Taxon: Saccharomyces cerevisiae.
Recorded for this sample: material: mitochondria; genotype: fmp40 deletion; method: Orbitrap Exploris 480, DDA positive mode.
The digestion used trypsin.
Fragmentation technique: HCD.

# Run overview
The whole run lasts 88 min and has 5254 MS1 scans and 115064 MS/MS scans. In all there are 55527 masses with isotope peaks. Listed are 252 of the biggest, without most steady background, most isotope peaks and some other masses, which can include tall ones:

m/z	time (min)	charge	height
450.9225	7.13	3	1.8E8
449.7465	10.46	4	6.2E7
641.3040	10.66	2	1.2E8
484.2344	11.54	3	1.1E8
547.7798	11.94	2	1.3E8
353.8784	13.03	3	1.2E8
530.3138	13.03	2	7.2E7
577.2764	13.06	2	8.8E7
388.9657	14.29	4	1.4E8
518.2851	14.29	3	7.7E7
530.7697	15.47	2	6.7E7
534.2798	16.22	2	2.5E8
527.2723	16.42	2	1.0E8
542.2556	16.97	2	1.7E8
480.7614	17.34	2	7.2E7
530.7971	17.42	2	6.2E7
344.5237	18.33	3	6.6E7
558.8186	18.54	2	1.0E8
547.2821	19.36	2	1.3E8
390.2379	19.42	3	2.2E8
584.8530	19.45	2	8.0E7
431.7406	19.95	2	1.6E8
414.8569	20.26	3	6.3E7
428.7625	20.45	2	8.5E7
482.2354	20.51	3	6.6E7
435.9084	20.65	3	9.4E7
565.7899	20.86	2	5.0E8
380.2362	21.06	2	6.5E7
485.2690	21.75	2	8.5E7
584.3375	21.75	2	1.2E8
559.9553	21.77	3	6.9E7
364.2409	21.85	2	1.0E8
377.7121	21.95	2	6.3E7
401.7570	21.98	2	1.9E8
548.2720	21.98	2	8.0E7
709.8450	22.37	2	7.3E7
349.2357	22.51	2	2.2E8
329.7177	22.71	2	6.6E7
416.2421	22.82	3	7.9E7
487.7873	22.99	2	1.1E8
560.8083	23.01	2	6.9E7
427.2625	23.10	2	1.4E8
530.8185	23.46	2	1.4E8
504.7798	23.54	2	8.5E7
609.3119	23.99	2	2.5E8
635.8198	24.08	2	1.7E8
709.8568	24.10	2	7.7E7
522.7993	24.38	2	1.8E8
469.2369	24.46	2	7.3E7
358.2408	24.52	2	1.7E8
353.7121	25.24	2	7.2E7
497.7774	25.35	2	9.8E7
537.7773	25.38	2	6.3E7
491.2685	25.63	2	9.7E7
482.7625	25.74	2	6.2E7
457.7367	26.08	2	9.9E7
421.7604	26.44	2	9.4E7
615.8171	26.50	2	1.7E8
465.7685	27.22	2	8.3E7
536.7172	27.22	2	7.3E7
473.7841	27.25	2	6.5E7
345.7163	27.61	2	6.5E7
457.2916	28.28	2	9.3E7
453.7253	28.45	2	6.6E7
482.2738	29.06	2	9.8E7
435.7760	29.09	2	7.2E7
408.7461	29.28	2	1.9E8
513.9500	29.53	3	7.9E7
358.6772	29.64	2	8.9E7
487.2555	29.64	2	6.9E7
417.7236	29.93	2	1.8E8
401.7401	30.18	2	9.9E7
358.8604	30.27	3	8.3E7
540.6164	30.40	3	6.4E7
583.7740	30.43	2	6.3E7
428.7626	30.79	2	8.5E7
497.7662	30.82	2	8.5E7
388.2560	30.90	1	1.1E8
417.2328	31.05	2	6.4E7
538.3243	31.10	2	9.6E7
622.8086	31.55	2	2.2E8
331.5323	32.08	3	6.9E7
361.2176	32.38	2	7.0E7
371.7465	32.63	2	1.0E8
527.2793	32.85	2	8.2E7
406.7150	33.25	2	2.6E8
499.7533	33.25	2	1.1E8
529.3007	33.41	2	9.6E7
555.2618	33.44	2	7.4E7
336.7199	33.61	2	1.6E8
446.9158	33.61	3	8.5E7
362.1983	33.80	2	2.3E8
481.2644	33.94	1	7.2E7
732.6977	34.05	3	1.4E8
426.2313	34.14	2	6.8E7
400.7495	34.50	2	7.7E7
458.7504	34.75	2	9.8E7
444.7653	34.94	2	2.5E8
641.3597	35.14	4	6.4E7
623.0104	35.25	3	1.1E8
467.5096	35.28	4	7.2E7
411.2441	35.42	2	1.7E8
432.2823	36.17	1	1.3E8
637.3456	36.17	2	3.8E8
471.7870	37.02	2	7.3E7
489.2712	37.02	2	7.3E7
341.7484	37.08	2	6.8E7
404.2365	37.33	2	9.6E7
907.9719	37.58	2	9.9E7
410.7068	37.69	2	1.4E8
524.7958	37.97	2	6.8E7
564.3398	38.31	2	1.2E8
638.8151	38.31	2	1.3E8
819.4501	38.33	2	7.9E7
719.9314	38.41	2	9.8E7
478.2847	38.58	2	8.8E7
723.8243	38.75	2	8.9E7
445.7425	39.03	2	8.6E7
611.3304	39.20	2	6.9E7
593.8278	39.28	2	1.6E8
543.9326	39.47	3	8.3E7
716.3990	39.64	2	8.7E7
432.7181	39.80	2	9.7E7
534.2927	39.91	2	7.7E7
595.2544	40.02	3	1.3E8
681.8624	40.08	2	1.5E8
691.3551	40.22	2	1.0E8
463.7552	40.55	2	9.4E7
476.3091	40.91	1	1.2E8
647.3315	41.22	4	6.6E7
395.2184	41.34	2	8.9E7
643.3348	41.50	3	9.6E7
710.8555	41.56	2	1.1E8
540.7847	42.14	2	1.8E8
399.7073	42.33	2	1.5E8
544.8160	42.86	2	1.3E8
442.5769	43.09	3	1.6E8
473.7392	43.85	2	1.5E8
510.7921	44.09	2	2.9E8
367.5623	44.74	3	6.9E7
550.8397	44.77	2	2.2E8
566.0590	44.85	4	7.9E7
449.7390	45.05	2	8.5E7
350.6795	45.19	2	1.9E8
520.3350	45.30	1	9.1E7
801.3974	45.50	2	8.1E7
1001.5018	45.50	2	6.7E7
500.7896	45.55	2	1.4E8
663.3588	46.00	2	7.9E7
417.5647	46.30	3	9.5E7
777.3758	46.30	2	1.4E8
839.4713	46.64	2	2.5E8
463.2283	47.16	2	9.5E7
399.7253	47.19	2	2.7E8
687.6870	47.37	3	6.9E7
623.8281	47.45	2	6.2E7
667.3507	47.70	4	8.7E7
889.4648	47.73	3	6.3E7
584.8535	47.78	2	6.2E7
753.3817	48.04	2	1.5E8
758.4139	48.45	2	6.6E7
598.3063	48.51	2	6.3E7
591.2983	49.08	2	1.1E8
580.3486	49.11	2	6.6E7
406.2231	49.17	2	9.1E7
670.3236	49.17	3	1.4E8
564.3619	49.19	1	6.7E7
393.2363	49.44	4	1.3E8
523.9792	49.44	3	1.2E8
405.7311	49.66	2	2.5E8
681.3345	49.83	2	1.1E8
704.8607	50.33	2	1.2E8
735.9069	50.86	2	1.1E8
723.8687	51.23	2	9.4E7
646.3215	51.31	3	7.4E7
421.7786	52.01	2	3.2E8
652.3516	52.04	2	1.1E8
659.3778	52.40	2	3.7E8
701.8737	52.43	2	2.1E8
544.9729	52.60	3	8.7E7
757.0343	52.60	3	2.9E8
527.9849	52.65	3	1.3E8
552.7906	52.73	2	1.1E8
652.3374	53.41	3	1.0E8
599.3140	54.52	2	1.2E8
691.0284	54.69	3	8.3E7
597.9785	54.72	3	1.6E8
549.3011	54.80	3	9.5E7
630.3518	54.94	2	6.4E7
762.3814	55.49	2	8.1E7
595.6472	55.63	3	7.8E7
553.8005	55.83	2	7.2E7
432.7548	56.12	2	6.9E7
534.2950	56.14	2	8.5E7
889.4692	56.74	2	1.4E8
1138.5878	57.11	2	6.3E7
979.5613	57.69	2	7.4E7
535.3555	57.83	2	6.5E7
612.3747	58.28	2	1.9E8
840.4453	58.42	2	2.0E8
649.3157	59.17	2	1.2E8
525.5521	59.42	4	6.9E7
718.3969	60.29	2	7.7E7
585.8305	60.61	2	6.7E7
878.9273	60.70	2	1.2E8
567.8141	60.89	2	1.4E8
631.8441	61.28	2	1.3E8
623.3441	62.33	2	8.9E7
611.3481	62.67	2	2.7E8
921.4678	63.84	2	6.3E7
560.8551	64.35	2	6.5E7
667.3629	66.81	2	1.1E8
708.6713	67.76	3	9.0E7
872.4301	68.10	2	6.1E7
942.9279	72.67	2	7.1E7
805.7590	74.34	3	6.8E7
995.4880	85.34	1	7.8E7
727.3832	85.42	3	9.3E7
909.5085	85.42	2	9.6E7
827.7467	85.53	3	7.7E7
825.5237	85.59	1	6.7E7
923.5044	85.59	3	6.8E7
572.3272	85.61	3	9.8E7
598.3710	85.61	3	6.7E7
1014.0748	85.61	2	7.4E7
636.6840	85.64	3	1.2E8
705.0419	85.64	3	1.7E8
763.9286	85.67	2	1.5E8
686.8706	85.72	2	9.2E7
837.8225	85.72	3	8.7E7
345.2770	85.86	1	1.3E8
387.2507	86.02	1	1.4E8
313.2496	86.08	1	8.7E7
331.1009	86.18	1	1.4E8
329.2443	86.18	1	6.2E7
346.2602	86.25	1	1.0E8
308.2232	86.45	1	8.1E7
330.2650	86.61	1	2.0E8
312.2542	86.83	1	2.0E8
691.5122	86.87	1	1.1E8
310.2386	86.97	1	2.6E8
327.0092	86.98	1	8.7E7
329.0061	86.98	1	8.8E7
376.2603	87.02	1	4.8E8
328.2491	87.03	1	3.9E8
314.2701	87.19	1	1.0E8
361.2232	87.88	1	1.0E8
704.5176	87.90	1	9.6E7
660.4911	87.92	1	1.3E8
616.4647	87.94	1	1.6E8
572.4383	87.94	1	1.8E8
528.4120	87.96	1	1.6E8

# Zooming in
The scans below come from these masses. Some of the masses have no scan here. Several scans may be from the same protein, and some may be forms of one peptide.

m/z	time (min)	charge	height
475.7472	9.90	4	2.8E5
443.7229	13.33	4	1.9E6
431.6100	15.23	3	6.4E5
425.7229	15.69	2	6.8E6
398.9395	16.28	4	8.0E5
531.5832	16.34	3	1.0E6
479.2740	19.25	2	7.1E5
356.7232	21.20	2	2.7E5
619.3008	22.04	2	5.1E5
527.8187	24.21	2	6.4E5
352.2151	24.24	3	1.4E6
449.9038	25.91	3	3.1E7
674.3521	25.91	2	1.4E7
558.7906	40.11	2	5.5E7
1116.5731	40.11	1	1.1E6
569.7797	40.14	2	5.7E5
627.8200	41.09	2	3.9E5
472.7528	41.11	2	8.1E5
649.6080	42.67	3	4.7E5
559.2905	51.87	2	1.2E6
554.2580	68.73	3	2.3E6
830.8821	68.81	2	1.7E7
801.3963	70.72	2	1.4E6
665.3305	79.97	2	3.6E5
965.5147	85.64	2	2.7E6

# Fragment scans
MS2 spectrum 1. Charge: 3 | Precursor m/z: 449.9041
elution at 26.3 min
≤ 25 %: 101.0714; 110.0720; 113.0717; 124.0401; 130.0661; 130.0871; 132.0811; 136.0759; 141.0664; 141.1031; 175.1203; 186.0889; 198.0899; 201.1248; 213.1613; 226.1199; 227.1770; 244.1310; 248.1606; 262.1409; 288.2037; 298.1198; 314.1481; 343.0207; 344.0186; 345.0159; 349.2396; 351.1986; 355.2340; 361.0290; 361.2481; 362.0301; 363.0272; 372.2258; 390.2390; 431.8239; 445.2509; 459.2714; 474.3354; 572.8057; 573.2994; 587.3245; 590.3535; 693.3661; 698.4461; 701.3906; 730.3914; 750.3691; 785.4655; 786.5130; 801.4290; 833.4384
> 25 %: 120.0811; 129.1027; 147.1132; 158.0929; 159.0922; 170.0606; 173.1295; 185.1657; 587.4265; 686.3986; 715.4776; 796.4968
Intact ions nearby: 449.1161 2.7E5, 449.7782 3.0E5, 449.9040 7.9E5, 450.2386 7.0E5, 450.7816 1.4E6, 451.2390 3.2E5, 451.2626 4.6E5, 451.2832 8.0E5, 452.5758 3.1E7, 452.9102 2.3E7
Likeliest peptide: WQSLDQSIKDK (confidence 0.99)
Peak assignments: [(101.0714, "immonium Q"), (129.1027, "y1-H2O"), (130.0871, "y1-NH3"), (147.1132, "y1"), (159.0922, "immonium W"), (244.1310, "y2-H2O"), (262.1409, "y2"), (298.1198, "b2-NH3"), (351.1986, "y6-NH3²⁺"), (372.2258, "y3-H2O"), (390.2390, "y3"), (590.3535, "y5"), (701.3906, "y6-NH3"), (833.4384, "y7")]

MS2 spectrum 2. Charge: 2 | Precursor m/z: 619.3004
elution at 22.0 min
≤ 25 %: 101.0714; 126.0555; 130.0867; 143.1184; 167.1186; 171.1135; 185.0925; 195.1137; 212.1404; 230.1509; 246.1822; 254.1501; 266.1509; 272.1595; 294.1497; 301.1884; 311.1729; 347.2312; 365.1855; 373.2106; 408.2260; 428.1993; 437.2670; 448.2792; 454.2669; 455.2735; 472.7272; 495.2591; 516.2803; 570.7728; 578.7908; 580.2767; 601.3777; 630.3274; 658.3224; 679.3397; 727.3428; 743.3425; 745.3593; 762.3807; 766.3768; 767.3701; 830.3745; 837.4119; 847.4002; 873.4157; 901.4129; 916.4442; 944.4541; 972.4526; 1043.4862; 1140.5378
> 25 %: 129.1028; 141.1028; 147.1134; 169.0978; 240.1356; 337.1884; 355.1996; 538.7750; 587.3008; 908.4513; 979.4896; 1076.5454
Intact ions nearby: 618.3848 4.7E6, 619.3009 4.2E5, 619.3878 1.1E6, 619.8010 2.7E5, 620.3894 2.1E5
Likeliest peptide: PPAAASYSQAM[Oxidation]K (confidence 0.99)
Peak assignments: [(101.0714, "immonium Q"), (129.1028, "y1-H2O"), (130.0867, "y1-NH3"), (147.1134, "y1"), (167.1186, "a2"), (195.1137, "b2"), (230.1509, "y2-CH4SO"), (240.1356, "PAA internal"), (266.1509, "b3"), (294.1497, "y2"), (301.1884, "y3-CH4SO"), (311.1729, "PAAA internal"), (337.1884, "b4"), (365.1855, "y3"), (408.2260, "b5"), (495.2591, "b6"), (516.2803, "y5-CH4SO"), (538.7750, "y11-CH4SO²⁺"), (570.7728, "y11²⁺"), (580.2767, "y5"), (587.3008, "precursor-CH4SO²⁺"), (630.3274, "a7"), (658.3224, "b7"), (679.3397, "y6-CH4SO"), (727.3428, "b8-H2O"), (743.3425, "y6"), (745.3593, "b8"), (766.3768, "y7-CH4SO"), (830.3745, "y7"), (837.4119, "y8-CH4SO"), (873.4157, "b9"), (901.4129, "y8"), (908.4513, "y9-CH4SO"), (944.4541, "b10"), (972.4526, "y9"), (979.4896, "y10-CH4SO"), (1043.4862, "y10"), (1076.5454, "y11-CH4SO"), (1140.5378, "y11")]

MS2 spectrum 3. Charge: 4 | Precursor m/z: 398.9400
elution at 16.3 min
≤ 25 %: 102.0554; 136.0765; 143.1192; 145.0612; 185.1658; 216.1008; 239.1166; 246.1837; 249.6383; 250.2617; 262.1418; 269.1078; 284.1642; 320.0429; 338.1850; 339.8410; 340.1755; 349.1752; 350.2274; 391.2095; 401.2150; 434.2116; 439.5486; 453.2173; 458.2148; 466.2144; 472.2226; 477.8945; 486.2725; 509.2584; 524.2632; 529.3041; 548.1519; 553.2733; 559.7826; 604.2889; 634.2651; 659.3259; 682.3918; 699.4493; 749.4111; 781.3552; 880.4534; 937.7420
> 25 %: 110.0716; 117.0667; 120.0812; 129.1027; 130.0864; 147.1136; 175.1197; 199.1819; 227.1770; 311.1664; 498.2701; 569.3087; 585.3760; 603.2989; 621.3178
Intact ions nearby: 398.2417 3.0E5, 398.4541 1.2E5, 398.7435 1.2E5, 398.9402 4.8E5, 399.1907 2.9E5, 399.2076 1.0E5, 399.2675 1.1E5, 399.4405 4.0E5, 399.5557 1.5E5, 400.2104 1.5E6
Likeliest peptide: GSNESTHMKPWYR (confidence 0.99)
Peak assignments: [(102.0554, "immonium E"), (110.0716, "immonium H"), (117.0667, "a2"), (136.0765, "immonium Y"), (145.0612, "b2"), (175.1197, "y1"), (338.1850, "y2"), (339.8410, "y7³⁺"), (340.1755, "y7³⁺ iso1"), (509.2584, "y7²⁺"), (524.2632, "y3"), (559.7826, "y8²⁺"), (603.2989, "y9²⁺"), (604.2889, "y4-NH3"), (621.3178, "y4"), (749.4111, "y5"), (880.4534, "y6")]

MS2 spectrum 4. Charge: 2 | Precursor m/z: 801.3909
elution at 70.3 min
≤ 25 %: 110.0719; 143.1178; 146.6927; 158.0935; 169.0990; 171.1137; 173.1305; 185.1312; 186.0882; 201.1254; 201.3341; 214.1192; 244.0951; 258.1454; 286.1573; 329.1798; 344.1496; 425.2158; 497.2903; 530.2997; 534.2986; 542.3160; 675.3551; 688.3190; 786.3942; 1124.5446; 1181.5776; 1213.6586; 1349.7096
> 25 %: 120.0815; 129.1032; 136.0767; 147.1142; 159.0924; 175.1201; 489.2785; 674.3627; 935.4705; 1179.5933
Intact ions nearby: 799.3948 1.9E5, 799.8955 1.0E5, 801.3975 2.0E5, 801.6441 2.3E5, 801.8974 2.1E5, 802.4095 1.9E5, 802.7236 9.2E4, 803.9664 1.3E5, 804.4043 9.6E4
Likeliest peptide: no reliable match

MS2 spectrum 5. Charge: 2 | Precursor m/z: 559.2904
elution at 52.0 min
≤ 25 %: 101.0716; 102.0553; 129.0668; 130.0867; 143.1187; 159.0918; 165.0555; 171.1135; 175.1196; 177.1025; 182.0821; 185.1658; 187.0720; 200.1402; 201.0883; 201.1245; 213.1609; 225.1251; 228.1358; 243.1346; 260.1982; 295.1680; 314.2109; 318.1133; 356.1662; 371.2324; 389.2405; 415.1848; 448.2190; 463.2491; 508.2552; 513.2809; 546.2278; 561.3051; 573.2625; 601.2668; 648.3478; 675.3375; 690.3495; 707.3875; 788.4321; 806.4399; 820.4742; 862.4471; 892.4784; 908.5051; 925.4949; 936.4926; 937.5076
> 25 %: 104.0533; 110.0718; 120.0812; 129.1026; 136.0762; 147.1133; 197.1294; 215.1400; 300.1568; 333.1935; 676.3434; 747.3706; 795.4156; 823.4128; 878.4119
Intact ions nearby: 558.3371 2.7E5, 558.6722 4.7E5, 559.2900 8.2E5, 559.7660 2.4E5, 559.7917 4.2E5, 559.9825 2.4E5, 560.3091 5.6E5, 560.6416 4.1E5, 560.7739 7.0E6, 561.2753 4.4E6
Likeliest peptide: RPTSAYFLY (confidence 0.45) / other (confidence 0.55)
Peak assignments: [(120.0812, "immonium F"), (136.0762, "immonium Y"), (182.0821, "y1"), (295.1680, "y2"), (513.2809, "b5"), (648.3478, "a6"), (676.3434, "b6"), (795.4156, "a7"), (823.4128, "b7"), (908.5051, "a8"), (936.4926, "b8")]

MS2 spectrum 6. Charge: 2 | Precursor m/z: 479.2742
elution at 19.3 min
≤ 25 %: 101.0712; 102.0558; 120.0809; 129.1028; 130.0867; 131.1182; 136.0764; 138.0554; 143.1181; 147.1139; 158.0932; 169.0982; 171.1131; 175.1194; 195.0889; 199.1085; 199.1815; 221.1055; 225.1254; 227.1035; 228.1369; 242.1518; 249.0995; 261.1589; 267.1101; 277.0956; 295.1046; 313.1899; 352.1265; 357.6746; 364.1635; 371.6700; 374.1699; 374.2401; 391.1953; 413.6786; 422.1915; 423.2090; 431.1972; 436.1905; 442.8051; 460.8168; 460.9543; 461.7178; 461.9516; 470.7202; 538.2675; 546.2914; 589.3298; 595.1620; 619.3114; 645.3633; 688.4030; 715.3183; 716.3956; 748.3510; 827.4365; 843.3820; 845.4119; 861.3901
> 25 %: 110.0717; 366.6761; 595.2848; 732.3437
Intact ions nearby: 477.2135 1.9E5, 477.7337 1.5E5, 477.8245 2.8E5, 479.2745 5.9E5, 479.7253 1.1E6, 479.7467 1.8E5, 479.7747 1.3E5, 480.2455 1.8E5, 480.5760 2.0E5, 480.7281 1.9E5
Likeliest peptide: LQAVGDLNK (confidence 0.90)
Peak assignments: [(101.0712, "immonium Q"), (129.1028, "y1-H2O"), (130.0867, "y1-NH3"), (147.1139, "y1"), (225.1254, "b2-NH3"), (242.1518, "b2"), (261.1589, "y2"), (313.1899, "b3"), (374.2401, "y3"), (546.2914, "y5"), (645.3633, "y6"), (716.3956, "y7"), (827.4365, "y8-NH3")]

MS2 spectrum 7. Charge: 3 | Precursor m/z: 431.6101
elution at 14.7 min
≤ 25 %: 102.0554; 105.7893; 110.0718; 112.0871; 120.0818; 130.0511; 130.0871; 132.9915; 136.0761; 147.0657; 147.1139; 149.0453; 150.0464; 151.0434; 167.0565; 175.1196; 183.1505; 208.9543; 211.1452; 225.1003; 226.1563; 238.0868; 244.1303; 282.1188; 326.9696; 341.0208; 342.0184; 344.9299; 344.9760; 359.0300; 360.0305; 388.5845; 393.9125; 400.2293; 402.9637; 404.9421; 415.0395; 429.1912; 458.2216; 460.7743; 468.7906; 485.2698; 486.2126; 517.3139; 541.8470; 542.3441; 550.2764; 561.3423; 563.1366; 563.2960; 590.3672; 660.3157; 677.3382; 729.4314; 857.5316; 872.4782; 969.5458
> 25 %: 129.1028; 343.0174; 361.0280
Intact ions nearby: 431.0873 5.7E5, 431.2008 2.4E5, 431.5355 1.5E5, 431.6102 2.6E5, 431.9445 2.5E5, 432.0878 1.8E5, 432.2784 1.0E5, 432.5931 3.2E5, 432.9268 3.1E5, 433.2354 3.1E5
Likeliest peptide: LPPKKPAGPFIK (confidence 0.90)
Peak assignments: [(120.0818, "immonium F"), (129.1028, "y1-H2O"), (130.0871, "y1-NH3"), (147.1139, "y1"), (183.1505, "a2"), (211.1452, "b2"), (393.9125, "y11³⁺"), (517.3139, "b10²⁺"), (541.8470, "y10²⁺"), (542.3441, "y10²⁺ iso1"), (561.3423, "y5"), (590.3672, "y11²⁺"), (729.4314, "y7"), (857.5316, "y8")]

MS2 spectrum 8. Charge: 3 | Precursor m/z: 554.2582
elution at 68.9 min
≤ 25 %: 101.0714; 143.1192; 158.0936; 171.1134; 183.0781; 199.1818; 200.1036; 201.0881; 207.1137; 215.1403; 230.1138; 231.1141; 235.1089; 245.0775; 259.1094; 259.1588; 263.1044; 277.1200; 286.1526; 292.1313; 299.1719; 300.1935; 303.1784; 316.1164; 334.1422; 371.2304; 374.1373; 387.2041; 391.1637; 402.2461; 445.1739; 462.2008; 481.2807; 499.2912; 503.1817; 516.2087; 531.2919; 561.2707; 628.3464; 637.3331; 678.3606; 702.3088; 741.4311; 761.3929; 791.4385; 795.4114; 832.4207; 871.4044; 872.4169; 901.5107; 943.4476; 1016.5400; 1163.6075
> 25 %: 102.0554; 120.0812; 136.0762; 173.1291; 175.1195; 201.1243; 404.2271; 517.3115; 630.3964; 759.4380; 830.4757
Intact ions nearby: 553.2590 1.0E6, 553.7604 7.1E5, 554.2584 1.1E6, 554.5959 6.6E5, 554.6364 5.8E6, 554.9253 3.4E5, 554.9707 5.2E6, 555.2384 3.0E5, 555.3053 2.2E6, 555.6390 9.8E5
Likeliest peptide: EFDEAYDLFEVQR (confidence 0.99)
Peak assignments: [(101.0714, "immonium Q"), (102.0554, "a1"), (120.0812, "immonium F"), (136.0762, "immonium Y"), (158.0936, "y1-NH3"), (175.1195, "y1"), (259.1094, "b2-H2O"), (277.1200, "b2"), (286.1526, "y2-NH3"), (303.1784, "y2"), (316.1164, "DEA internal"), (374.1373, "b3-H2O"), (402.2461, "y3"), (503.1817, "b4-H2O"), (531.2919, "y4"), (678.3606, "y5"), (791.4385, "y6")]

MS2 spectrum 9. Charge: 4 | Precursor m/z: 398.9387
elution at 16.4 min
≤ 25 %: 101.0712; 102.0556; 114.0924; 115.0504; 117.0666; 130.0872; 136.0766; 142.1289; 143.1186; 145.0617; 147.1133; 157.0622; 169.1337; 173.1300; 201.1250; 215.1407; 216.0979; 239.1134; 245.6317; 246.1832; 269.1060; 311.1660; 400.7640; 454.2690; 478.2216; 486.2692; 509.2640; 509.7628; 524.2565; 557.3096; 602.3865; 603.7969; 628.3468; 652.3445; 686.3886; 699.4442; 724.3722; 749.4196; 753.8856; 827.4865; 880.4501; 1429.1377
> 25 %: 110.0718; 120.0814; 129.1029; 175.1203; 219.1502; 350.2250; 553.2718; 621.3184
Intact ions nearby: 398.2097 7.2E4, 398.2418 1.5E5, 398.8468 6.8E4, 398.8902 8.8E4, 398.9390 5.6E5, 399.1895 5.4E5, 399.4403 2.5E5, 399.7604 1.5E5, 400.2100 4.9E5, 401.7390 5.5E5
The same precursor as scan 3 and at about the same time. Shared peaks include scan 3's b2, y1, y3, y4, y5, y6 and y7²⁺.
Likeliest peptide: GSNESTHMKPWYR (confidence 0.99)
Peak assignments: [(102.0556, "immonium E"), (110.0718, "immonium H"), (117.0666, "a2"), (136.0766, "immonium Y"), (145.0617, "b2"), (175.1203, "y1"), (311.1660, "y4²⁺"), (509.2640, "y7²⁺"), (509.7628, "y7²⁺ iso1"), (524.2565, "y3"), (621.3184, "y4"), (749.4196, "y5"), (880.4501, "y6")]

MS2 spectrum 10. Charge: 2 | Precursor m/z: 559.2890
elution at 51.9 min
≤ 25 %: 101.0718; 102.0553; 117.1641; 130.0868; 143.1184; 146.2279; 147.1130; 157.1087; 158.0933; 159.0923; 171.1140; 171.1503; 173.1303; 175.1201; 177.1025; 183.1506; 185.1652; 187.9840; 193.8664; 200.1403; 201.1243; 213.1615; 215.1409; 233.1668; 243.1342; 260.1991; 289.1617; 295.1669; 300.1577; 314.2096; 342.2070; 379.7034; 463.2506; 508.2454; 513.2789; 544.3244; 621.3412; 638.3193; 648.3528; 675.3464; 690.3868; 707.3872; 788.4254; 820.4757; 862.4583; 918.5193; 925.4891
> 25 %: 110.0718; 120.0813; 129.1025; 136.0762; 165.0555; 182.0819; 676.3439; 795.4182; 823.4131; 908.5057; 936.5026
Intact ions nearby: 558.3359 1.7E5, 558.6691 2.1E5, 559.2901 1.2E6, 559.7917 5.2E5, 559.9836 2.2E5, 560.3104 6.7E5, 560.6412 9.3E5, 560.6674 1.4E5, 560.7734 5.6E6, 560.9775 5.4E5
Likeliest peptide: RPTSAYFLY (confidence 0.90)
Peak assignments: [(120.0813, "immonium F"), (136.0762, "immonium Y"), (182.0819, "y1"), (295.1669, "y2"), (513.2789, "b5"), (648.3528, "a6"), (676.3439, "b6"), (795.4182, "a7"), (823.4131, "b7"), (908.5057, "a8"), (936.5026, "b8")]

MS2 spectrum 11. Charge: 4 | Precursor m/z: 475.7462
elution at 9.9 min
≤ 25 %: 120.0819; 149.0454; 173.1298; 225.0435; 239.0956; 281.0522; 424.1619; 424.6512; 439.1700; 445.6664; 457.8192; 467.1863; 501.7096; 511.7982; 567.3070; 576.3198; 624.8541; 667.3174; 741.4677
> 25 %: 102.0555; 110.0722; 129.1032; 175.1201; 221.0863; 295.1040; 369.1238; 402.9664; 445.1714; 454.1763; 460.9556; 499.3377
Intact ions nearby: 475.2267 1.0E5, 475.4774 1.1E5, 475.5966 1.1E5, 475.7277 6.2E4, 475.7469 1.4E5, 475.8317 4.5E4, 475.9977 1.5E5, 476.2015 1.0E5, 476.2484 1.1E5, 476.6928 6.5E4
Likeliest peptide: KFSQEEESGHEIPVKR (confidence 0.90)
Peak assignments: [(102.0555, "immonium E"), (110.0722, "immonium H"), (120.0819, "immonium F"), (175.1201, "y1"), (499.3377, "y4"), (511.7982, "y9²⁺"), (567.3070, "y10-H2O²⁺"), (576.3198, "y10²⁺"), (741.4677, "y6")]

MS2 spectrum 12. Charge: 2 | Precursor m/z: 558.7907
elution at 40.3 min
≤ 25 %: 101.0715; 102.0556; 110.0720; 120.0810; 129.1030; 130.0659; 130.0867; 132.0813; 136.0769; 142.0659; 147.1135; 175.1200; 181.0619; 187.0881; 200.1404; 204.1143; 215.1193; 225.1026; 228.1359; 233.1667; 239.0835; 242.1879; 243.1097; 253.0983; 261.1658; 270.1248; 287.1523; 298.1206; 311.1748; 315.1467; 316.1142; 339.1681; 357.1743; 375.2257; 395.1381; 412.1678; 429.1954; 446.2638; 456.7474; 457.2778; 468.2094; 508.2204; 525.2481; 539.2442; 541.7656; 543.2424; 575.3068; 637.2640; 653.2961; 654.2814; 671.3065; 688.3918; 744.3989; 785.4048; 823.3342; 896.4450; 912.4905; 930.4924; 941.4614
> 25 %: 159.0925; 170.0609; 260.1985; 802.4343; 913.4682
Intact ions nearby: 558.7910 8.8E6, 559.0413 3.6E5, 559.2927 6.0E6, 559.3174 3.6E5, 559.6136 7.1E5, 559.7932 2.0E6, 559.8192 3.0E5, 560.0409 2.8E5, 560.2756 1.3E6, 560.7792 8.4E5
Likeliest peptide: WQNLEADIK (confidence 0.99)
Peak assignments: [(101.0715, "immonium Q"), (102.0556, "immonium E"), (129.1030, "y1-H2O"), (130.0867, "y1-NH3"), (147.1135, "y1"), (159.0925, "immonium W"), (200.1404, "NL-CO internal"), (215.1193, "y4-NH3²⁺"), (228.1359, "NL internal"), (242.1879, "y2-H2O"), (243.1097, "QN internal"), (260.1985, "y2"), (287.1523, "a2"), (298.1206, "b2-NH3"), (315.1467, "b2"), (316.1142, "EAD internal"), (375.2257, "y3"), (412.1678, "b3-NH3"), (446.2638, "y4"), (456.7474, "y8-H2O²⁺"), (525.2481, "b4-NH3"), (575.3068, "y5"), (688.3918, "y6"), (785.4048, "y7-NH3"), (802.4343, "y7"), (912.4905, "y8-H2O"), (913.4682, "y8-NH3"), (930.4924, "y8")]

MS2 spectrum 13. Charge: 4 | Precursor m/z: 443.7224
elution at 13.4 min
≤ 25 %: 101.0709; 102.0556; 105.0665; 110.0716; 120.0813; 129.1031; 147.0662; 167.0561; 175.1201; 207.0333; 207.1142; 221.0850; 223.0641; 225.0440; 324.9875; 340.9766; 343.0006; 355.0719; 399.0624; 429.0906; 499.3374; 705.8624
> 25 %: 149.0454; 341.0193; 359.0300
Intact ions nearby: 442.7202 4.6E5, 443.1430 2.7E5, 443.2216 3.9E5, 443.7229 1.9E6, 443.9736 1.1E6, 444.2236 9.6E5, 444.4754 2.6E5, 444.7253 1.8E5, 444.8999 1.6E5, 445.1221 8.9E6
Likeliest peptide: FSQEEESGHEIPVKR (confidence 0.60) / other (confidence 0.40)
Peak assignments: [(101.0709, "immonium Q"), (102.0556, "immonium E"), (110.0716, "immonium H"), (120.0813, "immonium F"), (175.1201, "y1"), (207.1142, "a2"), (499.3374, "y4")]

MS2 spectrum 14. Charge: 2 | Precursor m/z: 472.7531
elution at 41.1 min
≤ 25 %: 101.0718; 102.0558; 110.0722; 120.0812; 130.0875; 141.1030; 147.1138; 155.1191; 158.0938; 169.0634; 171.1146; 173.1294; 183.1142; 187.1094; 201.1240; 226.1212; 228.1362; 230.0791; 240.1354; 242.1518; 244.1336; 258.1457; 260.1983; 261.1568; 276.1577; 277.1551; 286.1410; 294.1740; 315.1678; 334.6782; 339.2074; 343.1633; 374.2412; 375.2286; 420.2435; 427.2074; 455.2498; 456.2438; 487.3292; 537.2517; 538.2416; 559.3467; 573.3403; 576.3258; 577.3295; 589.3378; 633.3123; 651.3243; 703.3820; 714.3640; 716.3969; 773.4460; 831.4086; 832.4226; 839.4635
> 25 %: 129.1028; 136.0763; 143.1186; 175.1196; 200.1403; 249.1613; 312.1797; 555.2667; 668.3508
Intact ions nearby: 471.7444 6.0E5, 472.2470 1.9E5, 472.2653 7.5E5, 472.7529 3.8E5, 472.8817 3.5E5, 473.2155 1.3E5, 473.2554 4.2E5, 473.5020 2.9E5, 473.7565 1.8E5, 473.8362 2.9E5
Likeliest peptide: LYLQDHR (confidence 0.99)
Peak assignments: [(101.0718, "immonium Q"), (110.0722, "immonium H"), (136.0763, "immonium Y"), (158.0938, "y1-NH3"), (175.1196, "y1"), (242.1518, "LQ internal"), (249.1613, "a2"), (277.1551, "b2"), (312.1797, "y2"), (334.6782, "y5²⁺"), (427.2074, "y3"), (537.2517, "y4-H2O"), (538.2416, "y4-NH3"), (555.2667, "y4"), (651.3243, "y5-NH3"), (668.3508, "y5"), (831.4086, "y6")]

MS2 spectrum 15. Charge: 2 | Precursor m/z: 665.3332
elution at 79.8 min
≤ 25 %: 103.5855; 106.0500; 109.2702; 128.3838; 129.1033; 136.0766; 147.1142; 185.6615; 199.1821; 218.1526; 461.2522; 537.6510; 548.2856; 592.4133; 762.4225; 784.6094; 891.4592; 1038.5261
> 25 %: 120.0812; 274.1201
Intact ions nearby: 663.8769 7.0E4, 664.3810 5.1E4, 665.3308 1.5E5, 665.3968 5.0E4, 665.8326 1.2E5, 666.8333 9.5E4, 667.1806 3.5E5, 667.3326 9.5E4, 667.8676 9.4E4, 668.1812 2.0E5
Likeliest peptide: GSFFETLSGWAK (confidence 0.99)
Peak assignments: [(120.0812, "immonium F"), (129.1033, "y1-H2O"), (147.1142, "y1"), (218.1526, "y2"), (274.1201, "b3-H2O"), (461.2522, "y4"), (548.2856, "y5"), (762.4225, "y7"), (891.4592, "y8"), (1038.5261, "y9")]

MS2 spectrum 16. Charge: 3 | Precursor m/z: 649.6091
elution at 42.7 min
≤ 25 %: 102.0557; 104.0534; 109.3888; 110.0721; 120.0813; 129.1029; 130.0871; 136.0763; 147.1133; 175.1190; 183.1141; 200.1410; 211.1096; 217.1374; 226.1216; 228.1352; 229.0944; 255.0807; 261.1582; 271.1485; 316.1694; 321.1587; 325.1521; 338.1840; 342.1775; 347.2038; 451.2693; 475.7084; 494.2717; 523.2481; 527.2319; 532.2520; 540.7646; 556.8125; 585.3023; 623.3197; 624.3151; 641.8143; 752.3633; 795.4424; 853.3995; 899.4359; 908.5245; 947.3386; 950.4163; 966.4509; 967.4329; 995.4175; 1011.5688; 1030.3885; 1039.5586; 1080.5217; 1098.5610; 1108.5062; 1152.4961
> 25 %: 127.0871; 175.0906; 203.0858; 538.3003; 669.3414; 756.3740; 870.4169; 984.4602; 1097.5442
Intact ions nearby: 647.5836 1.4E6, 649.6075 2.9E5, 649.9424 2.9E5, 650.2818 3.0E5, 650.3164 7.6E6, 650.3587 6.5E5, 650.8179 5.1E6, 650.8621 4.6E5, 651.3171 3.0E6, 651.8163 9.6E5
Likeliest peptide: YSDAHDEETFEEFTAR (confidence 0.90)
Peak assignments: [(102.0557, "immonium E"), (110.0721, "immonium H"), (120.0813, "immonium F"), (136.0763, "immonium Y"), (175.1190, "y1"), (347.2038, "y3"), (494.2717, "y4"), (623.3197, "y5"), (752.3633, "y6"), (899.4359, "y7"), (947.3386, "b8")]
Another precursor seems to contribute: AMLNNSMSLYR [z=2] - b2 203.0858, b3 316.1694, y2 338.1840, y3 451.2693, y4 538.3003, y5 669.3414, y6 756.3740, y7 870.4169, y8 984.4602, y9 1097.5442

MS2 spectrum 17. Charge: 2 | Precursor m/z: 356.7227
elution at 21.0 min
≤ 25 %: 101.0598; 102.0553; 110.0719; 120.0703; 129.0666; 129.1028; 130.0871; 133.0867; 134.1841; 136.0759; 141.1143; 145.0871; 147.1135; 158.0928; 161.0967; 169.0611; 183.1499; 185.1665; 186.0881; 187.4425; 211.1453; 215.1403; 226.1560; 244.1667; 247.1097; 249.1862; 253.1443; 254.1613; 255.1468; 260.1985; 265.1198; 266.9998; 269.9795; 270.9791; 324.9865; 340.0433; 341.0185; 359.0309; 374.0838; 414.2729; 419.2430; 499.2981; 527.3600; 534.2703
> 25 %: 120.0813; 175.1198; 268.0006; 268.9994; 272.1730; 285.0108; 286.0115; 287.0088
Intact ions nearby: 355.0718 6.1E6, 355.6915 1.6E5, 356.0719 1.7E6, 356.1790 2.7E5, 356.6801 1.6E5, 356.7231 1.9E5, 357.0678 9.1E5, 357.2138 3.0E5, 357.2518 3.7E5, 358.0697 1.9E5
Likeliest peptide: GQIGLPK (confidence 0.60) / other (confidence 0.40)
Peak assignments: [(129.1028, "y1-H2O"), (130.0871, "y1-NH3"), (147.1135, "y1"), (158.0928, "a2"), (169.0611, "b2-NH3"), (186.0881, "b2"), (226.1560, "y2-H2O"), (244.1667, "y2"), (414.2729, "y4"), (527.3600, "y5")]

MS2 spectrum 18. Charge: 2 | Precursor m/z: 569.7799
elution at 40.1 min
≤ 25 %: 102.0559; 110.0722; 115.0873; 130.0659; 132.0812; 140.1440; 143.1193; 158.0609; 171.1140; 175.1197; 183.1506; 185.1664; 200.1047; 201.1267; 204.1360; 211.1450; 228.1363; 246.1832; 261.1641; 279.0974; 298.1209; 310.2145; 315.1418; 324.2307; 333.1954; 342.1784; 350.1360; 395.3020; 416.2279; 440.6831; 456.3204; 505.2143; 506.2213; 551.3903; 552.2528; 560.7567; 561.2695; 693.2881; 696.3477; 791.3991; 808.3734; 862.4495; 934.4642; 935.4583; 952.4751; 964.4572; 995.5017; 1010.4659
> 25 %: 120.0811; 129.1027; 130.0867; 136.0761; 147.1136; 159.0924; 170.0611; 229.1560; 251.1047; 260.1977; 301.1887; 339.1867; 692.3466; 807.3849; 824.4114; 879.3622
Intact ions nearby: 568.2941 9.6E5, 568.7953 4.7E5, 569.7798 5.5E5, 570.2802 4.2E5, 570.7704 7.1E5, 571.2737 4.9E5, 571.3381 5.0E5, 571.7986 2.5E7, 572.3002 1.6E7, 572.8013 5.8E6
Against scan 12, this peptide measures about 21.98 Da heavier. The peaks in common include that scan's b2, y1 and y2. Moved by the same mass: that scan's y7 to 824.4114, y8 to 952.4751.
Likeliest peptide: WQNLEADIK with a sodium ion in place of a proton (+21.982 Da) (unlocalised) (confidence 0.90)
Peak assignments: [(129.1027, "y1-H2O"), (130.0867, "y1-NH3"), (147.1136, "y1"), (159.0924, "immonium W"), (260.1977, "y2"), (298.1209, "b2-NH3"), (315.1418, "b2"), (561.2695, "precursor-NH3²⁺"), (692.3466, "y6-H2O"), (693.2881, "b5"), (807.3849, "y7-NH3"), (824.4114, "y7"), (879.3622, "b7"), (934.4642, "y8-H2O"), (935.4583, "y8-NH3"), (952.4751, "y8")]

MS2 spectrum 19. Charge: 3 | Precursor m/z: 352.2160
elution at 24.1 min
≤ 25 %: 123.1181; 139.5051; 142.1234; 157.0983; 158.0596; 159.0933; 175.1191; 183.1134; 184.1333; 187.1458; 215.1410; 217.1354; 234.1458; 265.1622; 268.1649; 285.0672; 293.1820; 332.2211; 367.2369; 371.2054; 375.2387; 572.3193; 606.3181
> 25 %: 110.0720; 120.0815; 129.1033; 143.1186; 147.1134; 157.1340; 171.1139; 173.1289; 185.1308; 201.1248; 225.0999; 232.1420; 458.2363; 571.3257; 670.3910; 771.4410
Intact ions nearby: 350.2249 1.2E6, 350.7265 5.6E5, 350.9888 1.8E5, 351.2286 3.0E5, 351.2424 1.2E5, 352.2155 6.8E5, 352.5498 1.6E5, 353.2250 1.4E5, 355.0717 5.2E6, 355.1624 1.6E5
Likeliest peptide: VALTVLSHSK (confidence 0.99)
Peak assignments: [(110.0720, "immonium H"), (129.1033, "y1-H2O"), (143.1186, "a2"), (147.1134, "y1"), (157.1340, "AL-CO internal"), (171.1139, "b2"), (173.1289, "TV-CO internal"), (183.1134, "TV-H2O internal"), (185.1308, "AL internal"), (187.1458, "LT-CO internal"), (201.1248, "TV internal"), (215.1410, "LT internal"), (225.0999, "SH internal"), (234.1458, "y2"), (367.2369, "b4-H2O"), (371.2054, "y3"), (458.2363, "y4"), (571.3257, "y5"), (670.3910, "y6"), (771.4410, "y7")]

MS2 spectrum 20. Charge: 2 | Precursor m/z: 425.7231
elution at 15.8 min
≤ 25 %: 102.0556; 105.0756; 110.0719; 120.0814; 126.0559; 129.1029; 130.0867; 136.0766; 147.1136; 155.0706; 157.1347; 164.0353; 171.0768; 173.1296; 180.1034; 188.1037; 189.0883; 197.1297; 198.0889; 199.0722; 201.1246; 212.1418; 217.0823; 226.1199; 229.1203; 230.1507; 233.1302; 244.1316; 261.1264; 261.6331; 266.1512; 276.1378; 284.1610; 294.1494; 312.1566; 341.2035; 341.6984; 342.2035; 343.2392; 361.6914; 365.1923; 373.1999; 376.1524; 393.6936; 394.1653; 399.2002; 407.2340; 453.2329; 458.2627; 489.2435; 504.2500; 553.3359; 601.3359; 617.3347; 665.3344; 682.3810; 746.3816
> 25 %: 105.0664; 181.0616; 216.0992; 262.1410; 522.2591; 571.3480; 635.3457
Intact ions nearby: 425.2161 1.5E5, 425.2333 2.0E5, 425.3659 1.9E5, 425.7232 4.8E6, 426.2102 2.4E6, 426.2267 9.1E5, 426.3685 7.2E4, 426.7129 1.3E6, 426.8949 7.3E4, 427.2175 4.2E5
Likeliest peptide: SQLDLM[Oxidation]K (confidence 0.99)
Peak assignments: [(129.1029, "y1-H2O"), (130.0867, "y1-NH3"), (147.1136, "y1"), (188.1037, "a2"), (198.0889, "b2-H2O"), (199.0722, "b2-NH3"), (201.1246, "LD-CO internal"), (216.0992, "b2"), (229.1203, "LD internal"), (230.1507, "y2-CH4SO"), (261.1264, "LM[Oxidation] internal"), (261.6331, "y4²⁺"), (276.1378, "y2-H2O"), (294.1494, "y2"), (312.1566, "b3-NH3"), (342.2035, "LDL internal"), (373.1999, "y6-H2O²⁺"), (376.1524, "DLM[Oxidation] internal"), (407.2340, "y3"), (458.2627, "y4-CH4SO"), (489.2435, "LDLM[Oxidation] internal"), (504.2500, "y4-H2O"), (522.2591, "y4"), (571.3480, "y5-CH4SO"), (617.3347, "y5-H2O"), (635.3457, "y5"), (746.3816, "y6-NH3")]

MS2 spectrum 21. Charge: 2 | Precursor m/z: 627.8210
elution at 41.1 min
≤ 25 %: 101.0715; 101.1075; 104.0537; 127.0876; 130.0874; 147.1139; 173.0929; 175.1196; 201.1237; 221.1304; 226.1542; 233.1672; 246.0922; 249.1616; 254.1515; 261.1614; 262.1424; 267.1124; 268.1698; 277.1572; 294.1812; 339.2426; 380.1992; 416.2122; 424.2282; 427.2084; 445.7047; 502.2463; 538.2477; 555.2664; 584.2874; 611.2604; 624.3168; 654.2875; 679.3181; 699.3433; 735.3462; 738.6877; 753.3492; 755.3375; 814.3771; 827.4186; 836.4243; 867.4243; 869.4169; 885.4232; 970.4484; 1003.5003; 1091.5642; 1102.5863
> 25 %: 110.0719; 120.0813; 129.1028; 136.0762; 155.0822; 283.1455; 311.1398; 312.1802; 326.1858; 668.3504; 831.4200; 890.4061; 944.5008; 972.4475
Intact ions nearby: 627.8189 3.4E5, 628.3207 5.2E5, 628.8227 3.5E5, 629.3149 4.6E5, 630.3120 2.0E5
Relative to scan 14, the neutral mass is about 310.14 Da heavier. The two peak together, so the shorter may have broken off the longer in the ion source. Recurring here: that scan's y1, y2, y3, y4, y5 and y6.
Likeliest peptide: YFLYLQDHR (confidence 0.99)
Peak assignments: [(101.0715, "immonium Q"), (110.0719, "immonium H"), (120.0813, "immonium F"), (136.0762, "immonium Y"), (175.1196, "y1"), (233.1672, "FL-CO internal"), (249.1616, "LY-CO internal"), (261.1614, "FL internal"), (277.1572, "LY internal"), (283.1455, "a2"), (311.1398, "b2"), (312.1802, "y2"), (416.2122, "y6²⁺"), (424.2282, "b3"), (427.2084, "y3"), (538.2477, "y4-NH3"), (555.2664, "y4"), (668.3504, "y5"), (831.4200, "y6"), (944.5008, "y7"), (1091.5642, "y8")]

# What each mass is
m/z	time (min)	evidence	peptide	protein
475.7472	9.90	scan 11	KFSQEEESGHEIPVKR	INA17
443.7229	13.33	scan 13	FSQEEESGHEIPVKR (uncertain)	INA17, if the peptide is right
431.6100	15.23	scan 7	LPPKKPAGPFIK	ABF2
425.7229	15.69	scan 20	SQLDLM[Oxidation]K	ABF2
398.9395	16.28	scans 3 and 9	GSNESTHMKPWYR	INA17
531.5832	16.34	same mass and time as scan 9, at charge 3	GSNESTHMKPWYR	INA17
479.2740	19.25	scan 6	LQAVGDLNK	PYC1 (or a close relative)
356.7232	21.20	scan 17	GQIGLPK (uncertain)	PYC1 (or a close relative), if the peptide is right
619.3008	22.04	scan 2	PPAAASYSQAM[Oxidation]K	MMF1
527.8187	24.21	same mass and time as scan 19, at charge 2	VALTVLSHSK	ACC1
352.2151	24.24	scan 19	VALTVLSHSK	ACC1
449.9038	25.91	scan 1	WQSLDQSIKDK	ABF2
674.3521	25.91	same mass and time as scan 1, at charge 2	WQSLDQSIKDK	ABF2
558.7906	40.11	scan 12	WQNLEADIK	ABF2
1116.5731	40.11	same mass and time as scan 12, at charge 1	WQNLEADIK	ABF2
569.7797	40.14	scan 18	WQNLEADIK, carrying a sodium ion in place of a proton (+21.982 Da) at an undetermined site	ABF2
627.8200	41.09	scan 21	YFLYLQDHR	ABF2
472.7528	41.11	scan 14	LYLQDHR	ABF2
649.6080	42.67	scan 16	YSDAHDEETFEEFTAR	COX6
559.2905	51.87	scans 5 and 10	RPTSAYFLY	ABF2
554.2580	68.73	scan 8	EFDEAYDLFEVQR	COX6
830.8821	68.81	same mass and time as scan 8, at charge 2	EFDEAYDLFEVQR	COX6
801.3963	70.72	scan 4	unlabelled	-
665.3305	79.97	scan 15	GSFFETLSGWAK	ACC1
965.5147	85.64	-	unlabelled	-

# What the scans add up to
- Scans 1, 7, 10, 12, 14, 18, 20 and 21: 7 peptides of ARS-binding factor 2, mitochondrial (ABF2, Q02486). These scans cover residues 45-58, 81-89, 114-125, 142-148 and 154-164 of its 183 residues. Scan 5 may belong here too.
- Scans 3, 9 and 11: 2 peptides of Inner membrane assembly complex subunit 17 (INA17, Q02888). These scans cover residues 88-103 and 166-178 of its 182 residues. Scan 13 may belong here too.
- Scans 8 and 16: 2 peptides of Cytochrome c oxidase subunit 6, mitochondrial (COX6, P00427). These scans cover residues 40-55 and 59-71 of its 148 residues.
- Scans 15 and 19: 2 peptides of Acetyl-CoA carboxylase (ACC1, Q00955). These scans cover residues 965-974 and 1864-1875 of its 2233 residues.